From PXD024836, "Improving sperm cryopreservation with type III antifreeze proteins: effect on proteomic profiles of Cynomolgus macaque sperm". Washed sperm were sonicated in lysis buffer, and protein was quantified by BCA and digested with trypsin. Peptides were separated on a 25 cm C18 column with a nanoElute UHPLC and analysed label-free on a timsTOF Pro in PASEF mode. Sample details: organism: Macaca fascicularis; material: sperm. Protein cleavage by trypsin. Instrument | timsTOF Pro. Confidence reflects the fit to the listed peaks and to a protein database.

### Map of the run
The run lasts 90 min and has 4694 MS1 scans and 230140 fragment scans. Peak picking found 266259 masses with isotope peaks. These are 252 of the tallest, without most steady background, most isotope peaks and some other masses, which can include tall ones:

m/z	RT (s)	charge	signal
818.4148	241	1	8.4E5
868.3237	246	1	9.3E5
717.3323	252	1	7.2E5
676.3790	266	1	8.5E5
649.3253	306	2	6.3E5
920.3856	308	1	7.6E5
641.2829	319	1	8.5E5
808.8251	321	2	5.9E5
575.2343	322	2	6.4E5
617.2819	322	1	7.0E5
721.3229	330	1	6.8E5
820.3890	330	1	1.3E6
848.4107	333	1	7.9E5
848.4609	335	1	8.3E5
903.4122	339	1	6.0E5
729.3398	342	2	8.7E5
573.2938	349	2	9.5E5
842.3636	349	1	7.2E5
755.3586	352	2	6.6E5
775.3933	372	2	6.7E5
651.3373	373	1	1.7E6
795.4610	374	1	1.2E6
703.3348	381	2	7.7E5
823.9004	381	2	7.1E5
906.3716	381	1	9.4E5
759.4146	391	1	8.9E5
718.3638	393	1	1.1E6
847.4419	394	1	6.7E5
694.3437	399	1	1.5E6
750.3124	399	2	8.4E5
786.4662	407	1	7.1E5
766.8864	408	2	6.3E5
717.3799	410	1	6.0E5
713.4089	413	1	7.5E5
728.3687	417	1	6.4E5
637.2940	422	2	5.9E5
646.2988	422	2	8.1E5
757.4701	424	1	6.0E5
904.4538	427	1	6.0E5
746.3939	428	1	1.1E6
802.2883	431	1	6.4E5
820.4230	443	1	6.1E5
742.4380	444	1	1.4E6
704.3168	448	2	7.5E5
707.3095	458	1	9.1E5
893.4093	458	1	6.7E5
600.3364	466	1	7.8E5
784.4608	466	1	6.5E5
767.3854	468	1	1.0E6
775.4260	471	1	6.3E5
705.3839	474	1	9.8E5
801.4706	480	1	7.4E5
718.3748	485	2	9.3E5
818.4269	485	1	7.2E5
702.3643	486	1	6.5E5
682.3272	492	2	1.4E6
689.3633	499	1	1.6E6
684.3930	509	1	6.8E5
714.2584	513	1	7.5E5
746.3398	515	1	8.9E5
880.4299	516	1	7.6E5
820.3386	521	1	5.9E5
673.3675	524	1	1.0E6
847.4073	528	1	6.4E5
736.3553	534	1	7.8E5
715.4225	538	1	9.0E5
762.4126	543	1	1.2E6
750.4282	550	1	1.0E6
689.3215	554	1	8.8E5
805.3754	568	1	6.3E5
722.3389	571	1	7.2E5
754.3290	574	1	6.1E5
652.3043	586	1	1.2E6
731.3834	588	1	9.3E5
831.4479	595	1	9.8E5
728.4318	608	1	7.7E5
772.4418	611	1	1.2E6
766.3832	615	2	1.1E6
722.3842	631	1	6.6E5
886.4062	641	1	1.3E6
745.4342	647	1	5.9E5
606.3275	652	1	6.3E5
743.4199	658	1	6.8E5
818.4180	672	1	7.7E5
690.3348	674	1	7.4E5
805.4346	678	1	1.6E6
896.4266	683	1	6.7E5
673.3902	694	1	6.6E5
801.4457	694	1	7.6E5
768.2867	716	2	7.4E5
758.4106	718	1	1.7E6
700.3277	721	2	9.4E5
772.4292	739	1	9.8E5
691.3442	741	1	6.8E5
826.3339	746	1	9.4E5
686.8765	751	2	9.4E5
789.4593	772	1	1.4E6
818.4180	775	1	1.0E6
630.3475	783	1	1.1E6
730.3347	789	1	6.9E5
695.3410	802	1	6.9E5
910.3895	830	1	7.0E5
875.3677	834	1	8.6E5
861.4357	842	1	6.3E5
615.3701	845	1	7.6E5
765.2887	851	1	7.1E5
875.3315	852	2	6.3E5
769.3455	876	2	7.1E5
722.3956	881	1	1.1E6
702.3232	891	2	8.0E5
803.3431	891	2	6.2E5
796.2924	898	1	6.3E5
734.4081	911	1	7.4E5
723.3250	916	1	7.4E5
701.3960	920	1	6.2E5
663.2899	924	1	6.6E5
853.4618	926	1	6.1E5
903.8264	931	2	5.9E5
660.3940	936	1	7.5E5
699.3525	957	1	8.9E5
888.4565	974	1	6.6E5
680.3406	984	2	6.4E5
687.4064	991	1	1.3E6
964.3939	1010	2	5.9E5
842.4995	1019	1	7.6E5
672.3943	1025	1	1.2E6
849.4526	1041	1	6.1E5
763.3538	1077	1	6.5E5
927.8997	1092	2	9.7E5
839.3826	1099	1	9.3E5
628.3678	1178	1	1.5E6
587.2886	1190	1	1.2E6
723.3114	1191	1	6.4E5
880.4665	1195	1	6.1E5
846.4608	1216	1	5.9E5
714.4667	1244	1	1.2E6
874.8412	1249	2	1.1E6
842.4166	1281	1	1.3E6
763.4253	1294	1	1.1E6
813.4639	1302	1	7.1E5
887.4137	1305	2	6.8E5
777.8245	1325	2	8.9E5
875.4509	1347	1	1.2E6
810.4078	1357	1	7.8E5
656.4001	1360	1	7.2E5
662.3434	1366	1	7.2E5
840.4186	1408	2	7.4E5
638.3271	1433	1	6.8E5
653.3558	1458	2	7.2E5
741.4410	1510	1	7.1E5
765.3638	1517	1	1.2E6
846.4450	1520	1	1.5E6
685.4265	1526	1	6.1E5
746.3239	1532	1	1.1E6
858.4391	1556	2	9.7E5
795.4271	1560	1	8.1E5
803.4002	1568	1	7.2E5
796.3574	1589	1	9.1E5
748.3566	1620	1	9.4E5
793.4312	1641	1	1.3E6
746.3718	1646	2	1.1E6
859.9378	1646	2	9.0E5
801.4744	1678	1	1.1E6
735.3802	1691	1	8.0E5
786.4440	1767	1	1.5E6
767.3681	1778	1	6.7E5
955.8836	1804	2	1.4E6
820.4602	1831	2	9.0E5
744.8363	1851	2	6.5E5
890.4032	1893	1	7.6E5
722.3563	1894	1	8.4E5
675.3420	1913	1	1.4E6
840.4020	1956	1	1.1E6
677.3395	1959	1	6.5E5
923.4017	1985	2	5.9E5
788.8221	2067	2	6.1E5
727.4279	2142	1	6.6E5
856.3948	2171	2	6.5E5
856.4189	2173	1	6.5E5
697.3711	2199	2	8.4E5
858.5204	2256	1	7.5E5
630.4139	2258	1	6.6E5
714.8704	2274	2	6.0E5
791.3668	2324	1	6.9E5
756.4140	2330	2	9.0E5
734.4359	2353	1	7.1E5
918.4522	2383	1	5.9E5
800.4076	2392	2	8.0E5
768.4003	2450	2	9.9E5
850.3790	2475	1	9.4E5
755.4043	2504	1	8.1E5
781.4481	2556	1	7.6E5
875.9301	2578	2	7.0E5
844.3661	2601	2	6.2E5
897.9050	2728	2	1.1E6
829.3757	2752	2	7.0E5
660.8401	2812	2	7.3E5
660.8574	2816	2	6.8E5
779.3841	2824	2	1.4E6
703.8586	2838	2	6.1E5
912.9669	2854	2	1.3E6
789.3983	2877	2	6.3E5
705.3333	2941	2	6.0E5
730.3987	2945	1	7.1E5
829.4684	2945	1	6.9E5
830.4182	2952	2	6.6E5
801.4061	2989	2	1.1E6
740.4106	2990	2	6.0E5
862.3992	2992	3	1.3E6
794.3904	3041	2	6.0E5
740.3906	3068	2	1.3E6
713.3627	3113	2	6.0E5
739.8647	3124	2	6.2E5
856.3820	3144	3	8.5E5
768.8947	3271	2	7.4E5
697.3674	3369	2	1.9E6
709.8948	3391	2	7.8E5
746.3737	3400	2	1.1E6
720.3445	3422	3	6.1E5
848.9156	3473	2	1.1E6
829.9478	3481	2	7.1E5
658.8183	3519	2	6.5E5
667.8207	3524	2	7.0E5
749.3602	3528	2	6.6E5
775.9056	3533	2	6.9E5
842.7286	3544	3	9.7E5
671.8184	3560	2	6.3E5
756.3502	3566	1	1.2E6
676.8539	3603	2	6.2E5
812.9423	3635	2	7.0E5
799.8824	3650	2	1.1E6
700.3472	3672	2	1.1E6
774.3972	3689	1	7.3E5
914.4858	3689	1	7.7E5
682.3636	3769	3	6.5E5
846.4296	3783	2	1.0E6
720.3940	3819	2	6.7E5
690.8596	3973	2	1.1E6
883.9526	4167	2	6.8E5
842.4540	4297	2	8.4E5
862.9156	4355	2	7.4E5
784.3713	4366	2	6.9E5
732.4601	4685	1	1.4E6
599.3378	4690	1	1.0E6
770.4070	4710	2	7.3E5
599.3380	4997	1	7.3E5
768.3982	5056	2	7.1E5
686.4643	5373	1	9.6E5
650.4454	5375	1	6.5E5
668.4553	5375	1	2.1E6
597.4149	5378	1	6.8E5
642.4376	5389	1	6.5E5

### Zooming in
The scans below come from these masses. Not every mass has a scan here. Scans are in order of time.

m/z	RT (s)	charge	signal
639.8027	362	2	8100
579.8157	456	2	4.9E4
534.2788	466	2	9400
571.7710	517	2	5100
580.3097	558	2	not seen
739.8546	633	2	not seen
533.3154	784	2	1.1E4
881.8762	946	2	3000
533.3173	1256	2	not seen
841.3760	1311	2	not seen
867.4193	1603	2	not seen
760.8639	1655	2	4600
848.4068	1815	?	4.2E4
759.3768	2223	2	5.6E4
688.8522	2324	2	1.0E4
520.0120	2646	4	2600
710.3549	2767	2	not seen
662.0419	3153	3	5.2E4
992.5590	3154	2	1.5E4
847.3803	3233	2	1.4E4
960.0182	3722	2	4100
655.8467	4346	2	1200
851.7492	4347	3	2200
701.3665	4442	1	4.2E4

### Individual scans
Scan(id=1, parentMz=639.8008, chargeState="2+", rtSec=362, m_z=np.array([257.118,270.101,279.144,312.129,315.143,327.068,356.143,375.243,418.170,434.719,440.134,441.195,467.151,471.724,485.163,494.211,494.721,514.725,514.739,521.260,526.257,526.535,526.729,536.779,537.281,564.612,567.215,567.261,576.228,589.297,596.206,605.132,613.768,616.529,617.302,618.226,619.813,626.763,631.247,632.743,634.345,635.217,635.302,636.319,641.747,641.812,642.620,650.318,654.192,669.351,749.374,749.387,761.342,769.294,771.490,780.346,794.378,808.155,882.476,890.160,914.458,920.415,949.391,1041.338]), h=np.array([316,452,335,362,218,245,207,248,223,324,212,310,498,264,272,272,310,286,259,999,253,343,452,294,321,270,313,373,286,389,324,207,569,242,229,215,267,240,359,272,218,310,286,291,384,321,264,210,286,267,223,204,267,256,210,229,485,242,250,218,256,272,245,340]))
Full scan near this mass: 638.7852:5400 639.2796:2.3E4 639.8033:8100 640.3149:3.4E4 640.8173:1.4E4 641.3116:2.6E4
Putative peptide: VEQQC[+57.0215]IGSTTR [60%]
Assigned peaks: {"521.26": "y5", "634.35": "y6", "794.38": "y7"}

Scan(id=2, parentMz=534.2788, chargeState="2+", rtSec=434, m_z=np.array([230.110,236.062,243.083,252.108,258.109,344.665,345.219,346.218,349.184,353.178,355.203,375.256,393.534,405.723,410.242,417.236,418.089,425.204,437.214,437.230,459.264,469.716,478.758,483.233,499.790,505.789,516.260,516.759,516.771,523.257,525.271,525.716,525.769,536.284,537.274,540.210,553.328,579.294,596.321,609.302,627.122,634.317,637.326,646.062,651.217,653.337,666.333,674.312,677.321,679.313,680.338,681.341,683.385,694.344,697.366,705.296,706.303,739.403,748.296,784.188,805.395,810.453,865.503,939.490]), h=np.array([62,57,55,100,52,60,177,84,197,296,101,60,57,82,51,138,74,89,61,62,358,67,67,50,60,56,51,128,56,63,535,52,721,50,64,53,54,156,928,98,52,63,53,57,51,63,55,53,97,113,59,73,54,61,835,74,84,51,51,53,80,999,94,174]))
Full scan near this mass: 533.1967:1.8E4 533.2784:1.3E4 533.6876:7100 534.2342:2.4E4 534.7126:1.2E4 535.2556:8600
Putative peptide: QEITHNVAR [99%]
Assigned peaks: {"230.11": "a2", "252.11": "int HN", "258.11": "b2", "345.22": "y3", "349.18": "y6^2", "353.18": "b3-18", "405.72": "y7^2", "459.26": "y4", "525.27": "prec-18^2", "525.77": "prec-17^2", "579.29": "y5-17", "596.32": "y5", "609.30": "b5", "680.34": "y6-17", "697.37": "y6", "706.30": "b6-17", "810.45": "y7", "939.49": "y8"}

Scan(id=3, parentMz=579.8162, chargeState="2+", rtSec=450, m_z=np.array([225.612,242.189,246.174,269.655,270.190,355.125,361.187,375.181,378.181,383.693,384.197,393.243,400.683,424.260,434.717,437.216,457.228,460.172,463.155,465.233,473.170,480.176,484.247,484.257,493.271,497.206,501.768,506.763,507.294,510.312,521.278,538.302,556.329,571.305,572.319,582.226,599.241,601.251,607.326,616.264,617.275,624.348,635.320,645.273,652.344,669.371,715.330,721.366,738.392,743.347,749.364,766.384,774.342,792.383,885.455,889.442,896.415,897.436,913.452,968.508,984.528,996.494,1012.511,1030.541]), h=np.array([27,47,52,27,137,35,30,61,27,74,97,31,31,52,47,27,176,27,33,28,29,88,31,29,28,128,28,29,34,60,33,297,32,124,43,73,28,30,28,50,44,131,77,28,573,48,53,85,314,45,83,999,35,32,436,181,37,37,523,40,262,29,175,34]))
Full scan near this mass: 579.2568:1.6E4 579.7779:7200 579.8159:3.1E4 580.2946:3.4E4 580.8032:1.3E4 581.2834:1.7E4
Putative peptide: RIPGNNNFVK [99%]
Assigned peaks: {"269.66": "b5^2", "270.19": "b2", "375.18": "b7-17^2", "383.69": "b7^2", "393.24": "y3", "424.26": "b4", "457.23": "b8^2", "497.21": "int PGNNN", "501.77": "y9^2", "506.76": "b9^2", "510.31": "a5", "521.28": "b5-17", "538.30": "b5", "571.31": "prec-17^2", "624.35": "a6", "635.32": "b6-17", "652.34": "b6", "738.39": "a7", "749.36": "b7-17", "766.38": "b7", "792.38": "y7", "885.46": "a8", "889.44": "y8", "913.45": "b8", "984.53": "a9", "1012.51": "b9"}

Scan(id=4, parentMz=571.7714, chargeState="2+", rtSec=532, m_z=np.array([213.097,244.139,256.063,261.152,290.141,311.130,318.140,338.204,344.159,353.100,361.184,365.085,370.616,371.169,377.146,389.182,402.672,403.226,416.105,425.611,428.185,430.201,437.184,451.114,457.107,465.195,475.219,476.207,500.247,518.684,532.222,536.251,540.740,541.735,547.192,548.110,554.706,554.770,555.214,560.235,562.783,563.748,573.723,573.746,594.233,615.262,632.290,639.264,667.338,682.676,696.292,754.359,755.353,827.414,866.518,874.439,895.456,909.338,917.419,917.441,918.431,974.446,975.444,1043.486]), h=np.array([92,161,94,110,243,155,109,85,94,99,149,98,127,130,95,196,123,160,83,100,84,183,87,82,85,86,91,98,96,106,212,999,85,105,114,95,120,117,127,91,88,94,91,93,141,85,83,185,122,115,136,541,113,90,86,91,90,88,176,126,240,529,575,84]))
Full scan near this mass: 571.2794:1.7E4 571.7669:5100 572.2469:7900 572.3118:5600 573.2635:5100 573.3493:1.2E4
Putative peptide: APGYSYTAANK [99%]
Assigned peaks: {"261.15": "y2", "318.14": "int PGY", "361.18": "a4", "371.17": "b4-18", "389.18": "b4", "403.23": "y4", "476.21": "b5", "536.25": "y10^2", "639.26": "b6", "667.34": "y6", "754.36": "y7", "917.44": "y8", "974.45": "y9", "975.44": "y9 isotope"}

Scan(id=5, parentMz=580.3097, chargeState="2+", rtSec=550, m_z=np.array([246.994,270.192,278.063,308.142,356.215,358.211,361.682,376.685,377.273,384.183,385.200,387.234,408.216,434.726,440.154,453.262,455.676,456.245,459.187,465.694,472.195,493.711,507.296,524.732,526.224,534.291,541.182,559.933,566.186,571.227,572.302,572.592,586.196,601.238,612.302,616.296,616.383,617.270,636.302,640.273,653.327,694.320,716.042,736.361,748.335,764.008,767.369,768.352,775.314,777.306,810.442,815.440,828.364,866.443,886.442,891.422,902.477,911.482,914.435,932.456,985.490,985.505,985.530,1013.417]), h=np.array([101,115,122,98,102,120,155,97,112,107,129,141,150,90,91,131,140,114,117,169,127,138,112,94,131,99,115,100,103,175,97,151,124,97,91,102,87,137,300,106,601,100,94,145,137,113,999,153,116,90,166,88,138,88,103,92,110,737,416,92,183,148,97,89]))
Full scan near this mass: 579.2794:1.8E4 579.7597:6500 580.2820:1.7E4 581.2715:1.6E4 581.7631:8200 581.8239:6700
Relative to scan 3, this peptide measures about 0.99 Da heavier. Recurring here: that scan's b2. Shifted by that mass, divided by the ion's charge: scan 3's b6 to 653.33, b7 to 767.37, b7^2 to 384.18, b8 to 914.44.
Putative peptide: RIPGNN[+0.9840]NFVK [95%]
Assigned peaks: {"270.19": "b2", "384.18": "b7^2", "507.30": "y4", "636.30": "b6-17", "653.33": "b6", "736.36": "y6", "767.37": "b7", "886.44": "a8", "914.44": "b8"}

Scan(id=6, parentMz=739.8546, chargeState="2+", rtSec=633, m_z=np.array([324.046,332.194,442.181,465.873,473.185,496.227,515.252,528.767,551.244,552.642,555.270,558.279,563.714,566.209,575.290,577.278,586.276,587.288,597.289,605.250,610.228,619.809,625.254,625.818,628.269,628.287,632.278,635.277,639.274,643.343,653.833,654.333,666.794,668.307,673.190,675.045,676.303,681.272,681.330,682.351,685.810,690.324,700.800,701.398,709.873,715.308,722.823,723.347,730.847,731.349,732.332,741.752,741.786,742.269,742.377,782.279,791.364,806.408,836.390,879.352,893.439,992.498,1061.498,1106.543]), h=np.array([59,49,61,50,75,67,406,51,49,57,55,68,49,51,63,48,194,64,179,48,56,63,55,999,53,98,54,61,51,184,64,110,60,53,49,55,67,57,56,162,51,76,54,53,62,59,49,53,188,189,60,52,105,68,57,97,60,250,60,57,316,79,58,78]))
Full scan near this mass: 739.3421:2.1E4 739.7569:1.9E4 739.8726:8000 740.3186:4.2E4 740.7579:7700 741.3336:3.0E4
Putative peptide: DGISNVSYKPNER [99%]
Assigned peaks: {"515.25": "y4", "558.28": "a6", "586.28": "b6", "597.29": "y10^2", "643.34": "y5", "653.83": "y11^2", "682.35": "y12^2", "730.85": "prec-18^2", "731.35": "prec-17^2", "806.41": "y6", "893.44": "y7", "992.50": "y8", "1061.50": "b10", "1106.54": "y9"}

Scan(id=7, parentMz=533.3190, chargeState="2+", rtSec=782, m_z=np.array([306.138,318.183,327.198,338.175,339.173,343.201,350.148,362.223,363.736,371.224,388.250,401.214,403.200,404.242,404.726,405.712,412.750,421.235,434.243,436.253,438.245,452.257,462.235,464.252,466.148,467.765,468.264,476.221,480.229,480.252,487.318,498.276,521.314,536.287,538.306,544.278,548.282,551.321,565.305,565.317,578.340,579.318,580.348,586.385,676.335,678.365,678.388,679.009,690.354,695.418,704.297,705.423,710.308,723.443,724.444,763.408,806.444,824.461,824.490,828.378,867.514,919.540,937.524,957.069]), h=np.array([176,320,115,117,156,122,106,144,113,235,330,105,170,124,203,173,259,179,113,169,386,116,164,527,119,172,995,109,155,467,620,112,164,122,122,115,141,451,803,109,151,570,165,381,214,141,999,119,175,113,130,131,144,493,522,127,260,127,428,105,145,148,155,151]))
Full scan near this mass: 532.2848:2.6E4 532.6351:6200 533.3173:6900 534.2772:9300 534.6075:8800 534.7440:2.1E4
Putative peptide: LQTHVVQLK [99%]
Assigned peaks: {"327.20": "int VVQ", "362.22": "y6^2", "371.22": "y3-17", "388.25": "y3", "412.75": "y7^2", "452.26": "a4", "462.24": "b4-18", "468.26": "y8-17^2", "480.25": "b4", "487.32": "y4", "551.32": "a5", "579.32": "b5", "586.39": "y5", "678.39": "b6", "723.44": "y6", "806.44": "b7", "824.49": "y7"}

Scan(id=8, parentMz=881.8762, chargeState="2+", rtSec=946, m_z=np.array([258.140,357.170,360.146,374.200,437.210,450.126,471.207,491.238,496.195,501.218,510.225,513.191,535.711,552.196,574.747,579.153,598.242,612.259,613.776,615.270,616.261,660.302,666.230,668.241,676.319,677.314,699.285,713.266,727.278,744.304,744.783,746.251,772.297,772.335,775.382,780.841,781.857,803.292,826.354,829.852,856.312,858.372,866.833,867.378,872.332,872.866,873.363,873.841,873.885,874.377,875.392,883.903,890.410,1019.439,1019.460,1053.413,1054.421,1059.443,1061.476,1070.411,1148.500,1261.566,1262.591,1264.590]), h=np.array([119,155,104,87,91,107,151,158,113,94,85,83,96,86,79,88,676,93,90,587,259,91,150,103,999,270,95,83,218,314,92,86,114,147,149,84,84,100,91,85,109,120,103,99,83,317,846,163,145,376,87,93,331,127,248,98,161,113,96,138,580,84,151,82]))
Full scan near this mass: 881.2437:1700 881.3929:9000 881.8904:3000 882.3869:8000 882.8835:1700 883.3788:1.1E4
Putative peptide: N[+0.9840]SGQNLEEDVGQSEQK [35%] or NSGQ[+0.9840]NLEEDVGQSEQK [35%] or NSGQN[+0.9840]LEEDVGQSEQK [15%]
Localization is not certain.
Assigned peaks for the leading candidate: {"258.14": "y2-17", "357.17": "int NLE", "491.24": "y4", "501.22": "y9-18^2", "510.23": "y9^2", "574.75": "y10^2", "598.24": "b6-17", "615.27": "b6", "676.32": "y6", "727.28": "b7-17", "744.30": "b7", "772.34": "y14-17^2", "775.38": "y7", "780.84": "y14^2", "856.31": "b8-17", "872.87": "prec-18^2", "873.36": "b8", "890.41": "y8", "1019.46": "y9", "1070.41": "b10-17", "1148.50": "y10", "1261.57": "y11"}

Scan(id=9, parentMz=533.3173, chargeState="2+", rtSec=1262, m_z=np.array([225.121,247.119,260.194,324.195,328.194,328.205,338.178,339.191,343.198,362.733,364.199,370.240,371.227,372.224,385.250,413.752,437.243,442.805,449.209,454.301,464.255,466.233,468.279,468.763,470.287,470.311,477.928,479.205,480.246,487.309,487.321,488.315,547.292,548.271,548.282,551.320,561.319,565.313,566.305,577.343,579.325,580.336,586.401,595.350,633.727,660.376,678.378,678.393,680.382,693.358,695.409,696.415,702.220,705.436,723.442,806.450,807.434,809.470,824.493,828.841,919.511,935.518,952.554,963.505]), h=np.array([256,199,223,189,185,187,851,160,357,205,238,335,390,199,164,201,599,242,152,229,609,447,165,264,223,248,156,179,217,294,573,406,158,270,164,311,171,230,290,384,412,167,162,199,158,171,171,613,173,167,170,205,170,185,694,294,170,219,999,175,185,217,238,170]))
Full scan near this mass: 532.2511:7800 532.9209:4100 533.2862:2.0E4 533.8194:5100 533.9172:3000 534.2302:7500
The same precursor as scan 7, but 8 min later. Shared peaks include that scan's b5, b6, b7, y4, y6 and y7.
Putative peptide: LQTHVVQLK [99%]
Assigned peaks: {"225.12": "b2-17", "260.19": "y2", "343.20": "b3", "371.23": "y3-17", "487.32": "y4", "561.32": "b5-18", "579.33": "b5", "586.40": "y5", "660.38": "b6-18", "678.39": "b6", "723.44": "y6", "806.45": "b7", "824.49": "y7", "935.52": "y8-17", "952.55": "y8"}

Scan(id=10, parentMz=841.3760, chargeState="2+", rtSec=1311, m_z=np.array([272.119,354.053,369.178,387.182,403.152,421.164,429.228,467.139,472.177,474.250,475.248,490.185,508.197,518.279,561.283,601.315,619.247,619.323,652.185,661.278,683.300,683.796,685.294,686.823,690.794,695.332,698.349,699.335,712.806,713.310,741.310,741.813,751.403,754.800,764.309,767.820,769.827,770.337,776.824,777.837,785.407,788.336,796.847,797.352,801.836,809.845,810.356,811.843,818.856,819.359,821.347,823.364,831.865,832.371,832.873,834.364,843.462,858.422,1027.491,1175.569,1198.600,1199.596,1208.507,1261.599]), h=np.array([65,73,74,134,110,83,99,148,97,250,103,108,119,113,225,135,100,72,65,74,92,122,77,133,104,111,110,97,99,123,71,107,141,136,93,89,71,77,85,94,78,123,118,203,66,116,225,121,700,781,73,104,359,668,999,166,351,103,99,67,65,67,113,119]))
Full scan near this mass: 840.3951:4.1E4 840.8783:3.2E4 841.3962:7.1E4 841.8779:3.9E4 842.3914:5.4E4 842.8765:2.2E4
Putative peptide: EYQSFTDLHSPTEK [99%]
Assigned peaks: {"403.15": "b3-18", "421.16": "b3", "474.25": "y4", "490.19": "b4-18", "508.20": "b4", "561.28": "y5", "686.82": "y12-17^2", "695.33": "y12^2", "698.35": "y6", "832.37": "prec-18^2", "832.87": "prec-17^2", "1027.49": "y9", "1208.51": "b10", "1261.60": "y11"}

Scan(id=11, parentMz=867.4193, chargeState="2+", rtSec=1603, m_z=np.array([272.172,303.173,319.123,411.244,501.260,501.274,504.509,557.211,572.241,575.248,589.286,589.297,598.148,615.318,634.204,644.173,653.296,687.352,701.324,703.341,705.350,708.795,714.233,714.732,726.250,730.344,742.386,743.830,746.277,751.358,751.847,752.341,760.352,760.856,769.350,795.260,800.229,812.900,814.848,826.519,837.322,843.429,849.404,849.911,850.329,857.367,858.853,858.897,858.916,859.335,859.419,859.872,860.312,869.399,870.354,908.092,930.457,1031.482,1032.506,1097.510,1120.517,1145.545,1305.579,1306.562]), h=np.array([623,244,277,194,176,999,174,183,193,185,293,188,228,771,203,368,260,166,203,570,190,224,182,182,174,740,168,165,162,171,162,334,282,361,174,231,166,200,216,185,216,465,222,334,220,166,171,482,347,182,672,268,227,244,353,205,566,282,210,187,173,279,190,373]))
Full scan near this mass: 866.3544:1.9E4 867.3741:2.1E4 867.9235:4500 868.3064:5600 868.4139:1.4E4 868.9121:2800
Putative peptide: LTTLC[+57.0215]NTSLDNPTQR [99%]
Assigned peaks: {"303.17": "y2", "501.27": "y4", "589.30": "b5", "615.32": "y5", "653.30": "y11^2", "701.32": "y12-17^2", "703.34": "b6", "730.34": "y6", "751.36": "y13-18^2", "751.85": "y13-17^2", "760.35": "y13^2", "760.86": "y13^2 isotope", "843.43": "y7", "858.92": "prec-17^2", "859.42": "prec-17^2 isotope", "930.46": "y8", "1145.55": "y10", "1305.58": "y11"}

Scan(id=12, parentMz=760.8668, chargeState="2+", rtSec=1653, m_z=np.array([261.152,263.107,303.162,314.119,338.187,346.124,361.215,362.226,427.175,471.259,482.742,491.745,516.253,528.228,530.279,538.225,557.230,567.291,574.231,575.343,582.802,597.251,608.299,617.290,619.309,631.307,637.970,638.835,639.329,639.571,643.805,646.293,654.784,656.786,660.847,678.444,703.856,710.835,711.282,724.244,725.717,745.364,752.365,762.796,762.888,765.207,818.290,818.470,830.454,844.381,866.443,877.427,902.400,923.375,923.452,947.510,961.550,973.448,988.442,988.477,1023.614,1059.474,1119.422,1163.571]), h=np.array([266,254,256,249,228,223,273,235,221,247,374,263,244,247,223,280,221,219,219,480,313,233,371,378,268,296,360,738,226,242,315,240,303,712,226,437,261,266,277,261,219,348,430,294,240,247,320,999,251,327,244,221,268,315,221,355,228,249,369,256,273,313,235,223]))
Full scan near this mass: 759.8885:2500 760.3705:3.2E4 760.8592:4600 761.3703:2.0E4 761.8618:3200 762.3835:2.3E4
Putative peptide: DELSEEDKLTVSR [99%]
Assigned peaks: {"346.12": "int SEE", "361.22": "y3", "427.18": "b4-18", "574.23": "b5", "575.34": "y5", "638.84": "y11^2", "752.37": "prec-17^2", "818.29": "b7", "818.47": "y7", "947.51": "y8", "1059.47": "b9", "1163.57": "y10"}

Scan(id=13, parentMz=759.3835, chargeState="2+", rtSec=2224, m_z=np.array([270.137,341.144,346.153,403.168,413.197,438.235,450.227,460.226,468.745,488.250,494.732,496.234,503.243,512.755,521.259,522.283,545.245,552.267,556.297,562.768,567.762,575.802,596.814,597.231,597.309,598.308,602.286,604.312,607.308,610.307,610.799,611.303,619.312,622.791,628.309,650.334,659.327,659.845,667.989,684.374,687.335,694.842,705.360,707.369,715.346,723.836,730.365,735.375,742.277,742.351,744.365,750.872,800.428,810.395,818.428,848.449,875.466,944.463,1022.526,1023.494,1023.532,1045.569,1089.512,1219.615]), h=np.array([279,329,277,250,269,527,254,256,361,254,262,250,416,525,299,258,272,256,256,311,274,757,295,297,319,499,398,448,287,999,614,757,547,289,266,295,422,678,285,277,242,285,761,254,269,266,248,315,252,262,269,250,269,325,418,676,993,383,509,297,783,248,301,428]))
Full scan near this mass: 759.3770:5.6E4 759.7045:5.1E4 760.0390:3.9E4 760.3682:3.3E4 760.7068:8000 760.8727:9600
Putative peptide: LTPHQQLGFQSVY [70%]
Assigned peaks: {"438.24": "b8^2", "496.23": "y4", "575.80": "b10^2", "604.31": "int PHQQL", "610.31": "b11-18^2", "610.80": "b11-17^2", "611.30": "b11-17^2 isotope", "619.31": "b11^2", "659.85": "b12-18^2", "705.36": "b6", "750.87": "prec-17^2", "800.43": "b7-18", "875.47": "b8", "1022.53": "b9", "1219.62": "b11-18"}

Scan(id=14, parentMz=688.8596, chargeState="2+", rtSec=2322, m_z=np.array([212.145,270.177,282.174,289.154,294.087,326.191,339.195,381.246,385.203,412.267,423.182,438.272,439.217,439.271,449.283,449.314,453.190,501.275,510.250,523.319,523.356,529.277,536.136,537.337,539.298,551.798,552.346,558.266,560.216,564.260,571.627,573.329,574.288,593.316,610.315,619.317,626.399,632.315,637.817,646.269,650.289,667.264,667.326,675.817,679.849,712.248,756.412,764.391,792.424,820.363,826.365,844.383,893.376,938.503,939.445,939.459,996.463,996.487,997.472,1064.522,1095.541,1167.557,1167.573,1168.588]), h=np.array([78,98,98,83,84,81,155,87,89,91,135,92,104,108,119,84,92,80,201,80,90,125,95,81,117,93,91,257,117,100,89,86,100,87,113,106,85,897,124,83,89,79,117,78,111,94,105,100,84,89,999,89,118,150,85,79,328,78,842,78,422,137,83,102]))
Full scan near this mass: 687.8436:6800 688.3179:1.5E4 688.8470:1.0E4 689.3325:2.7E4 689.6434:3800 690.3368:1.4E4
Putative peptide: LPAVGIGC[+57.0215]VAYEK [99%]
Assigned peaks: {"270.18": "int VGI", "282.17": "b3", "381.25": "b4", "438.27": "b5", "439.22": "y3", "510.25": "y4", "632.32": "y12^2", "679.85": "prec-18^2", "826.37": "y7", "938.50": "b10", "939.46": "y8", "996.49": "y9", "1095.54": "y10"}

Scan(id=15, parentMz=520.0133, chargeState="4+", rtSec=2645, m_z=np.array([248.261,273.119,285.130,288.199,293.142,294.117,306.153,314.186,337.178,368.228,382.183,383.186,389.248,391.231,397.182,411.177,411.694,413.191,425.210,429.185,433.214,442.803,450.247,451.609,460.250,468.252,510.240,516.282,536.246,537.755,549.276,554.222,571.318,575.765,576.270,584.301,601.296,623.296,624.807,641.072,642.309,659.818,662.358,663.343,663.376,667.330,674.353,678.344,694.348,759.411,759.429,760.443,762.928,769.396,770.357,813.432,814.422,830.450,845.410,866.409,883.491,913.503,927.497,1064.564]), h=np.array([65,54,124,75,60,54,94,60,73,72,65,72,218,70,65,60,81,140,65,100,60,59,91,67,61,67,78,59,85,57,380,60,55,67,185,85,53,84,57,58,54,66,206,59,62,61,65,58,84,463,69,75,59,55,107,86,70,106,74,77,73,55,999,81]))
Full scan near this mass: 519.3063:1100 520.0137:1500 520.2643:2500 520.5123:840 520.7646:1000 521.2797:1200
Putative peptide: no peptide assigned

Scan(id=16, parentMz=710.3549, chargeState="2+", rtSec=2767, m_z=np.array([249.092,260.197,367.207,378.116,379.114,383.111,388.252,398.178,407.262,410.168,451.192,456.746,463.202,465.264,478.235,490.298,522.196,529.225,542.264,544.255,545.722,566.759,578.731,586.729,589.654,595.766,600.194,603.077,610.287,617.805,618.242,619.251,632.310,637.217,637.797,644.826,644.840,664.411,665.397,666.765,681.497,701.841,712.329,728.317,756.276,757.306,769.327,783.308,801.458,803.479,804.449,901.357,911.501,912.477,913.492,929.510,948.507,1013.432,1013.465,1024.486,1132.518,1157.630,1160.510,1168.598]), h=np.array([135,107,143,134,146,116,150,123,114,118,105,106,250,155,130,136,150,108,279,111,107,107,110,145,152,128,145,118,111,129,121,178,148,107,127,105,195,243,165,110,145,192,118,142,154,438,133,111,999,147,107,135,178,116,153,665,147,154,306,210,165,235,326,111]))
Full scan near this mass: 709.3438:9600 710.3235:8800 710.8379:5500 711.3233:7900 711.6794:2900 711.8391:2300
Putative peptide: MMDLQHGSLFLK [99%]
Assigned peaks: {"260.20": "y2", "378.12": "b3", "407.26": "y3", "456.75": "y8-17^2", "465.26": "y8^2", "619.25": "b5", "644.84": "y11^2", "664.41": "y6", "701.84": "prec-17^2", "801.46": "y7", "911.50": "y8-18", "912.48": "y8-17", "929.51": "y8", "1013.47": "b9", "1157.63": "y10", "1160.51": "b10"}

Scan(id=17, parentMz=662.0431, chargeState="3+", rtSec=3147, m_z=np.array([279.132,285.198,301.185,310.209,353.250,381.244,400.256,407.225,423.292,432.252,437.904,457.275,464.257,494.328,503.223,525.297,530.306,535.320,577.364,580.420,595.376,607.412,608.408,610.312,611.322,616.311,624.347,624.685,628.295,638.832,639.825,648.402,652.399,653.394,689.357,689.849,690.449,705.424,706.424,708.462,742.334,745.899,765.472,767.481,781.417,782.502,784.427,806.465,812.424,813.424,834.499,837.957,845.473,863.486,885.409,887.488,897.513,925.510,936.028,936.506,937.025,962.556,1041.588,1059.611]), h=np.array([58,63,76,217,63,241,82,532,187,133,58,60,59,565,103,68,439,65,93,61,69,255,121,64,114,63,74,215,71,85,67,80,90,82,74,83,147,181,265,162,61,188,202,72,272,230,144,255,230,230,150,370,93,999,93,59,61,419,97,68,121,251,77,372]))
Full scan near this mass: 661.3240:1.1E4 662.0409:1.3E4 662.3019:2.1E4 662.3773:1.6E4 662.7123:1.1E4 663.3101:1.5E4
Putative peptide: LPVALDPGAKISVIVETVY [90%]
Assigned peaks: {"310.21": "b3", "353.25": "a4", "381.24": "b4", "494.33": "b5", "610.31": "y5", "624.35": "y18^3", "745.90": "y14^2", "837.96": "y16^2", "887.49": "y17^2", "936.03": "y18^2", "962.56": "b10"}

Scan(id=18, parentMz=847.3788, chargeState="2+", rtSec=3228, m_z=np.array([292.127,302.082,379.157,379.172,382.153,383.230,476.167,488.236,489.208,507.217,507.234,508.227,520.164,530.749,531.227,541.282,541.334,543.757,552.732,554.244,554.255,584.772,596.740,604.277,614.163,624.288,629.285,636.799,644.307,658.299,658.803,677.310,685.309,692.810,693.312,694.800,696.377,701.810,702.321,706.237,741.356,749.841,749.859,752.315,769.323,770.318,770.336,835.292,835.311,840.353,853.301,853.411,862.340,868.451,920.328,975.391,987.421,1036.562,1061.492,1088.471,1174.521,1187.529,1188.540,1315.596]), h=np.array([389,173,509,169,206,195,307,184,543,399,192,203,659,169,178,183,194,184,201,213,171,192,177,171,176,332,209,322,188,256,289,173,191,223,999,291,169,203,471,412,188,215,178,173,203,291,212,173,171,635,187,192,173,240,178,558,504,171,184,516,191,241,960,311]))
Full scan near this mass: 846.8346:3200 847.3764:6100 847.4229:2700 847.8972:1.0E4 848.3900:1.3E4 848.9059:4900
Putative peptide: TDTAMHFGNLVQSIC[+57.0215] [75%]
Assigned peaks: {"292.13": "y2", "379.16": "y3", "489.21": "y4-18", "507.22": "y4", "644.31": "y11-18^2", "658.30": "b12^2", "658.80": "b12^2 isotope", "692.81": "b13-18^2", "693.31": "b13-17^2", "701.81": "b13^2", "749.86": "b14-17^2", "975.39": "b9", "1088.47": "b10", "1187.53": "b11", "1315.60": "b12"}

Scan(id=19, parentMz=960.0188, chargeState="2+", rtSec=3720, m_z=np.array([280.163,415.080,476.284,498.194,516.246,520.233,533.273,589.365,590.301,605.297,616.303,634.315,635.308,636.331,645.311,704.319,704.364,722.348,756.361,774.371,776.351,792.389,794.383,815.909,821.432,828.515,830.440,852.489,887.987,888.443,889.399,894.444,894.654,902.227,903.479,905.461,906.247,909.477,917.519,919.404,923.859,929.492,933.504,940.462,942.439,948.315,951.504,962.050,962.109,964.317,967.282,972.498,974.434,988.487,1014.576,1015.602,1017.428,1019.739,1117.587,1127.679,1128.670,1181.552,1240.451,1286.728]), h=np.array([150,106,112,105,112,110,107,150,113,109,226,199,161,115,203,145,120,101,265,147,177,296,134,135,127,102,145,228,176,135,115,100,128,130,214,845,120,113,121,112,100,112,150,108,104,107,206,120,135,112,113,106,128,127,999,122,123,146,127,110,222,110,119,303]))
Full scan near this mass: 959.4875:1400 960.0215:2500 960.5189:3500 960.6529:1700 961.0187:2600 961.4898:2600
Putative peptide: IFASNTSALPISEIAAVSK [90%]
Assigned peaks: {"516.25": "b5-17", "533.27": "b5", "616.30": "b6-18", "634.32": "b6", "704.32": "b7-17", "774.37": "b8-18", "792.39": "b8", "821.43": "y17-17^2", "888.44": "b9-17", "903.48": "y18^2", "905.46": "b9", "917.52": "y9", "951.50": "prec-17^2", "1014.58": "y10", "1127.68": "y11"}

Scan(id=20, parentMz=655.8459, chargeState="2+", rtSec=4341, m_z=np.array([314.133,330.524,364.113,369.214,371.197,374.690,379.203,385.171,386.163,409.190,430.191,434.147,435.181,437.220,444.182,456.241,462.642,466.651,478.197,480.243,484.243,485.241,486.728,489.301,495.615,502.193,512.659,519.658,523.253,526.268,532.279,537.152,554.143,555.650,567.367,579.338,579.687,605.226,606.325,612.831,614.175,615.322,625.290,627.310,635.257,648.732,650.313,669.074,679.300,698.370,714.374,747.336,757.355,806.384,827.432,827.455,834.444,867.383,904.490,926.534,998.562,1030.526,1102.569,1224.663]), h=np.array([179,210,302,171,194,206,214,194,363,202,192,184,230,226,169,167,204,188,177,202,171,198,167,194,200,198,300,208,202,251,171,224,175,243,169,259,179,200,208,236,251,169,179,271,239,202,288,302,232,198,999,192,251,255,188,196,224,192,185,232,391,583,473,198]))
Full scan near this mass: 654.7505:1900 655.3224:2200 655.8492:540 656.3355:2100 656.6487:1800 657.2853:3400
Putative peptide: SPEAVLFTYVGK [55%]
Assigned peaks: {"314.13": "b3", "385.17": "b4", "456.24": "a5", "484.24": "b5", "714.37": "y6", "827.43": "b8-18", "827.46": "y7", "926.53": "y8"}

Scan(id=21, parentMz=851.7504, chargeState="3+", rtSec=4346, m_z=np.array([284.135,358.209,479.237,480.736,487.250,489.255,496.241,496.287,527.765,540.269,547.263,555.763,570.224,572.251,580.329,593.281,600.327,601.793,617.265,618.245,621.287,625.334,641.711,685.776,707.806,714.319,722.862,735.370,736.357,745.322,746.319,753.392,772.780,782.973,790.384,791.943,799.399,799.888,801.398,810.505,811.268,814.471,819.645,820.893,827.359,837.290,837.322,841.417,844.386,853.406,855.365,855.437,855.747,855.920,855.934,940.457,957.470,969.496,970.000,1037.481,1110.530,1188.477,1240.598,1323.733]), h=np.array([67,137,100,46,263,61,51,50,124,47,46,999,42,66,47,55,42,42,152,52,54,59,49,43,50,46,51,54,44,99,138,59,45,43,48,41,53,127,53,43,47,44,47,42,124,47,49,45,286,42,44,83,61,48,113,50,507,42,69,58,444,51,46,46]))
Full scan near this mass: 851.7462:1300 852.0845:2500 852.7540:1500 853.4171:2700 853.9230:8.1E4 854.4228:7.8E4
Putative peptide: AC[+57.0215]VNTAQVLPFLEPC[+57.0215]TQQVLGAH [90%]
Assigned peaks: {"284.14": "y3", "358.21": "int LPF", "487.25": "int PFLE", "496.29": "y5", "547.26": "y10-17^2", "555.76": "y10^2", "617.27": "b6", "714.32": "int PC[+57.0215]TQQV", "735.37": "y7-17", "745.32": "b7", "790.38": "y14-17^2", "827.36": "b8-17", "844.39": "b8", "855.44": "y15^2", "855.93": "y15^2 isotope", "940.46": "b9-17", "957.47": "b9", "1037.48": "b10-17", "1110.53": "y10"}

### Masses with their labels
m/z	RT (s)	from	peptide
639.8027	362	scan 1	VEQQC[+57.0215]IGSTTR (uncertain)
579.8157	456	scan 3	RIPGNNNFVK
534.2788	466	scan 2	QEITHNVAR
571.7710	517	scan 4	APGYSYTAANK
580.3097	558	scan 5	RIPGNN[+0.9840]NFVK
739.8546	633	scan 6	DGISNVSYKPNER
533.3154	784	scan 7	LQTHVVQLK
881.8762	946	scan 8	N[+0.9840]SGQNLEEDVGQSEQK (site uncertain)
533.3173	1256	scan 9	LQTHVVQLK
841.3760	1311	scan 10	EYQSFTDLHSPTEK
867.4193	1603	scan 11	LTTLC[+57.0215]NTSLDNPTQR
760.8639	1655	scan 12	DELSEEDKLTVSR
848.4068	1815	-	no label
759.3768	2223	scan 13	LTPHQQLGFQSVY (uncertain)
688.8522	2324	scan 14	LPAVGIGC[+57.0215]VAYEK
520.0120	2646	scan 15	no label
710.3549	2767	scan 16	MMDLQHGSLFLK
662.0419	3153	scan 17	LPVALDPGAKISVIVETVY
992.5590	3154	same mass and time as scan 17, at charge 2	LPVALDPGAKISVIVETVY
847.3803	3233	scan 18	TDTAMHFGNLVQSIC[+57.0215] (uncertain)
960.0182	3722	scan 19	IFASNTSALPISEIAAVSK
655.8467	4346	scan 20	SPEAVLFTYVGK (uncertain)
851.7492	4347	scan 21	AC[+57.0215]VNTAQVLPFLEPC[+57.0215]TQQVLGAH
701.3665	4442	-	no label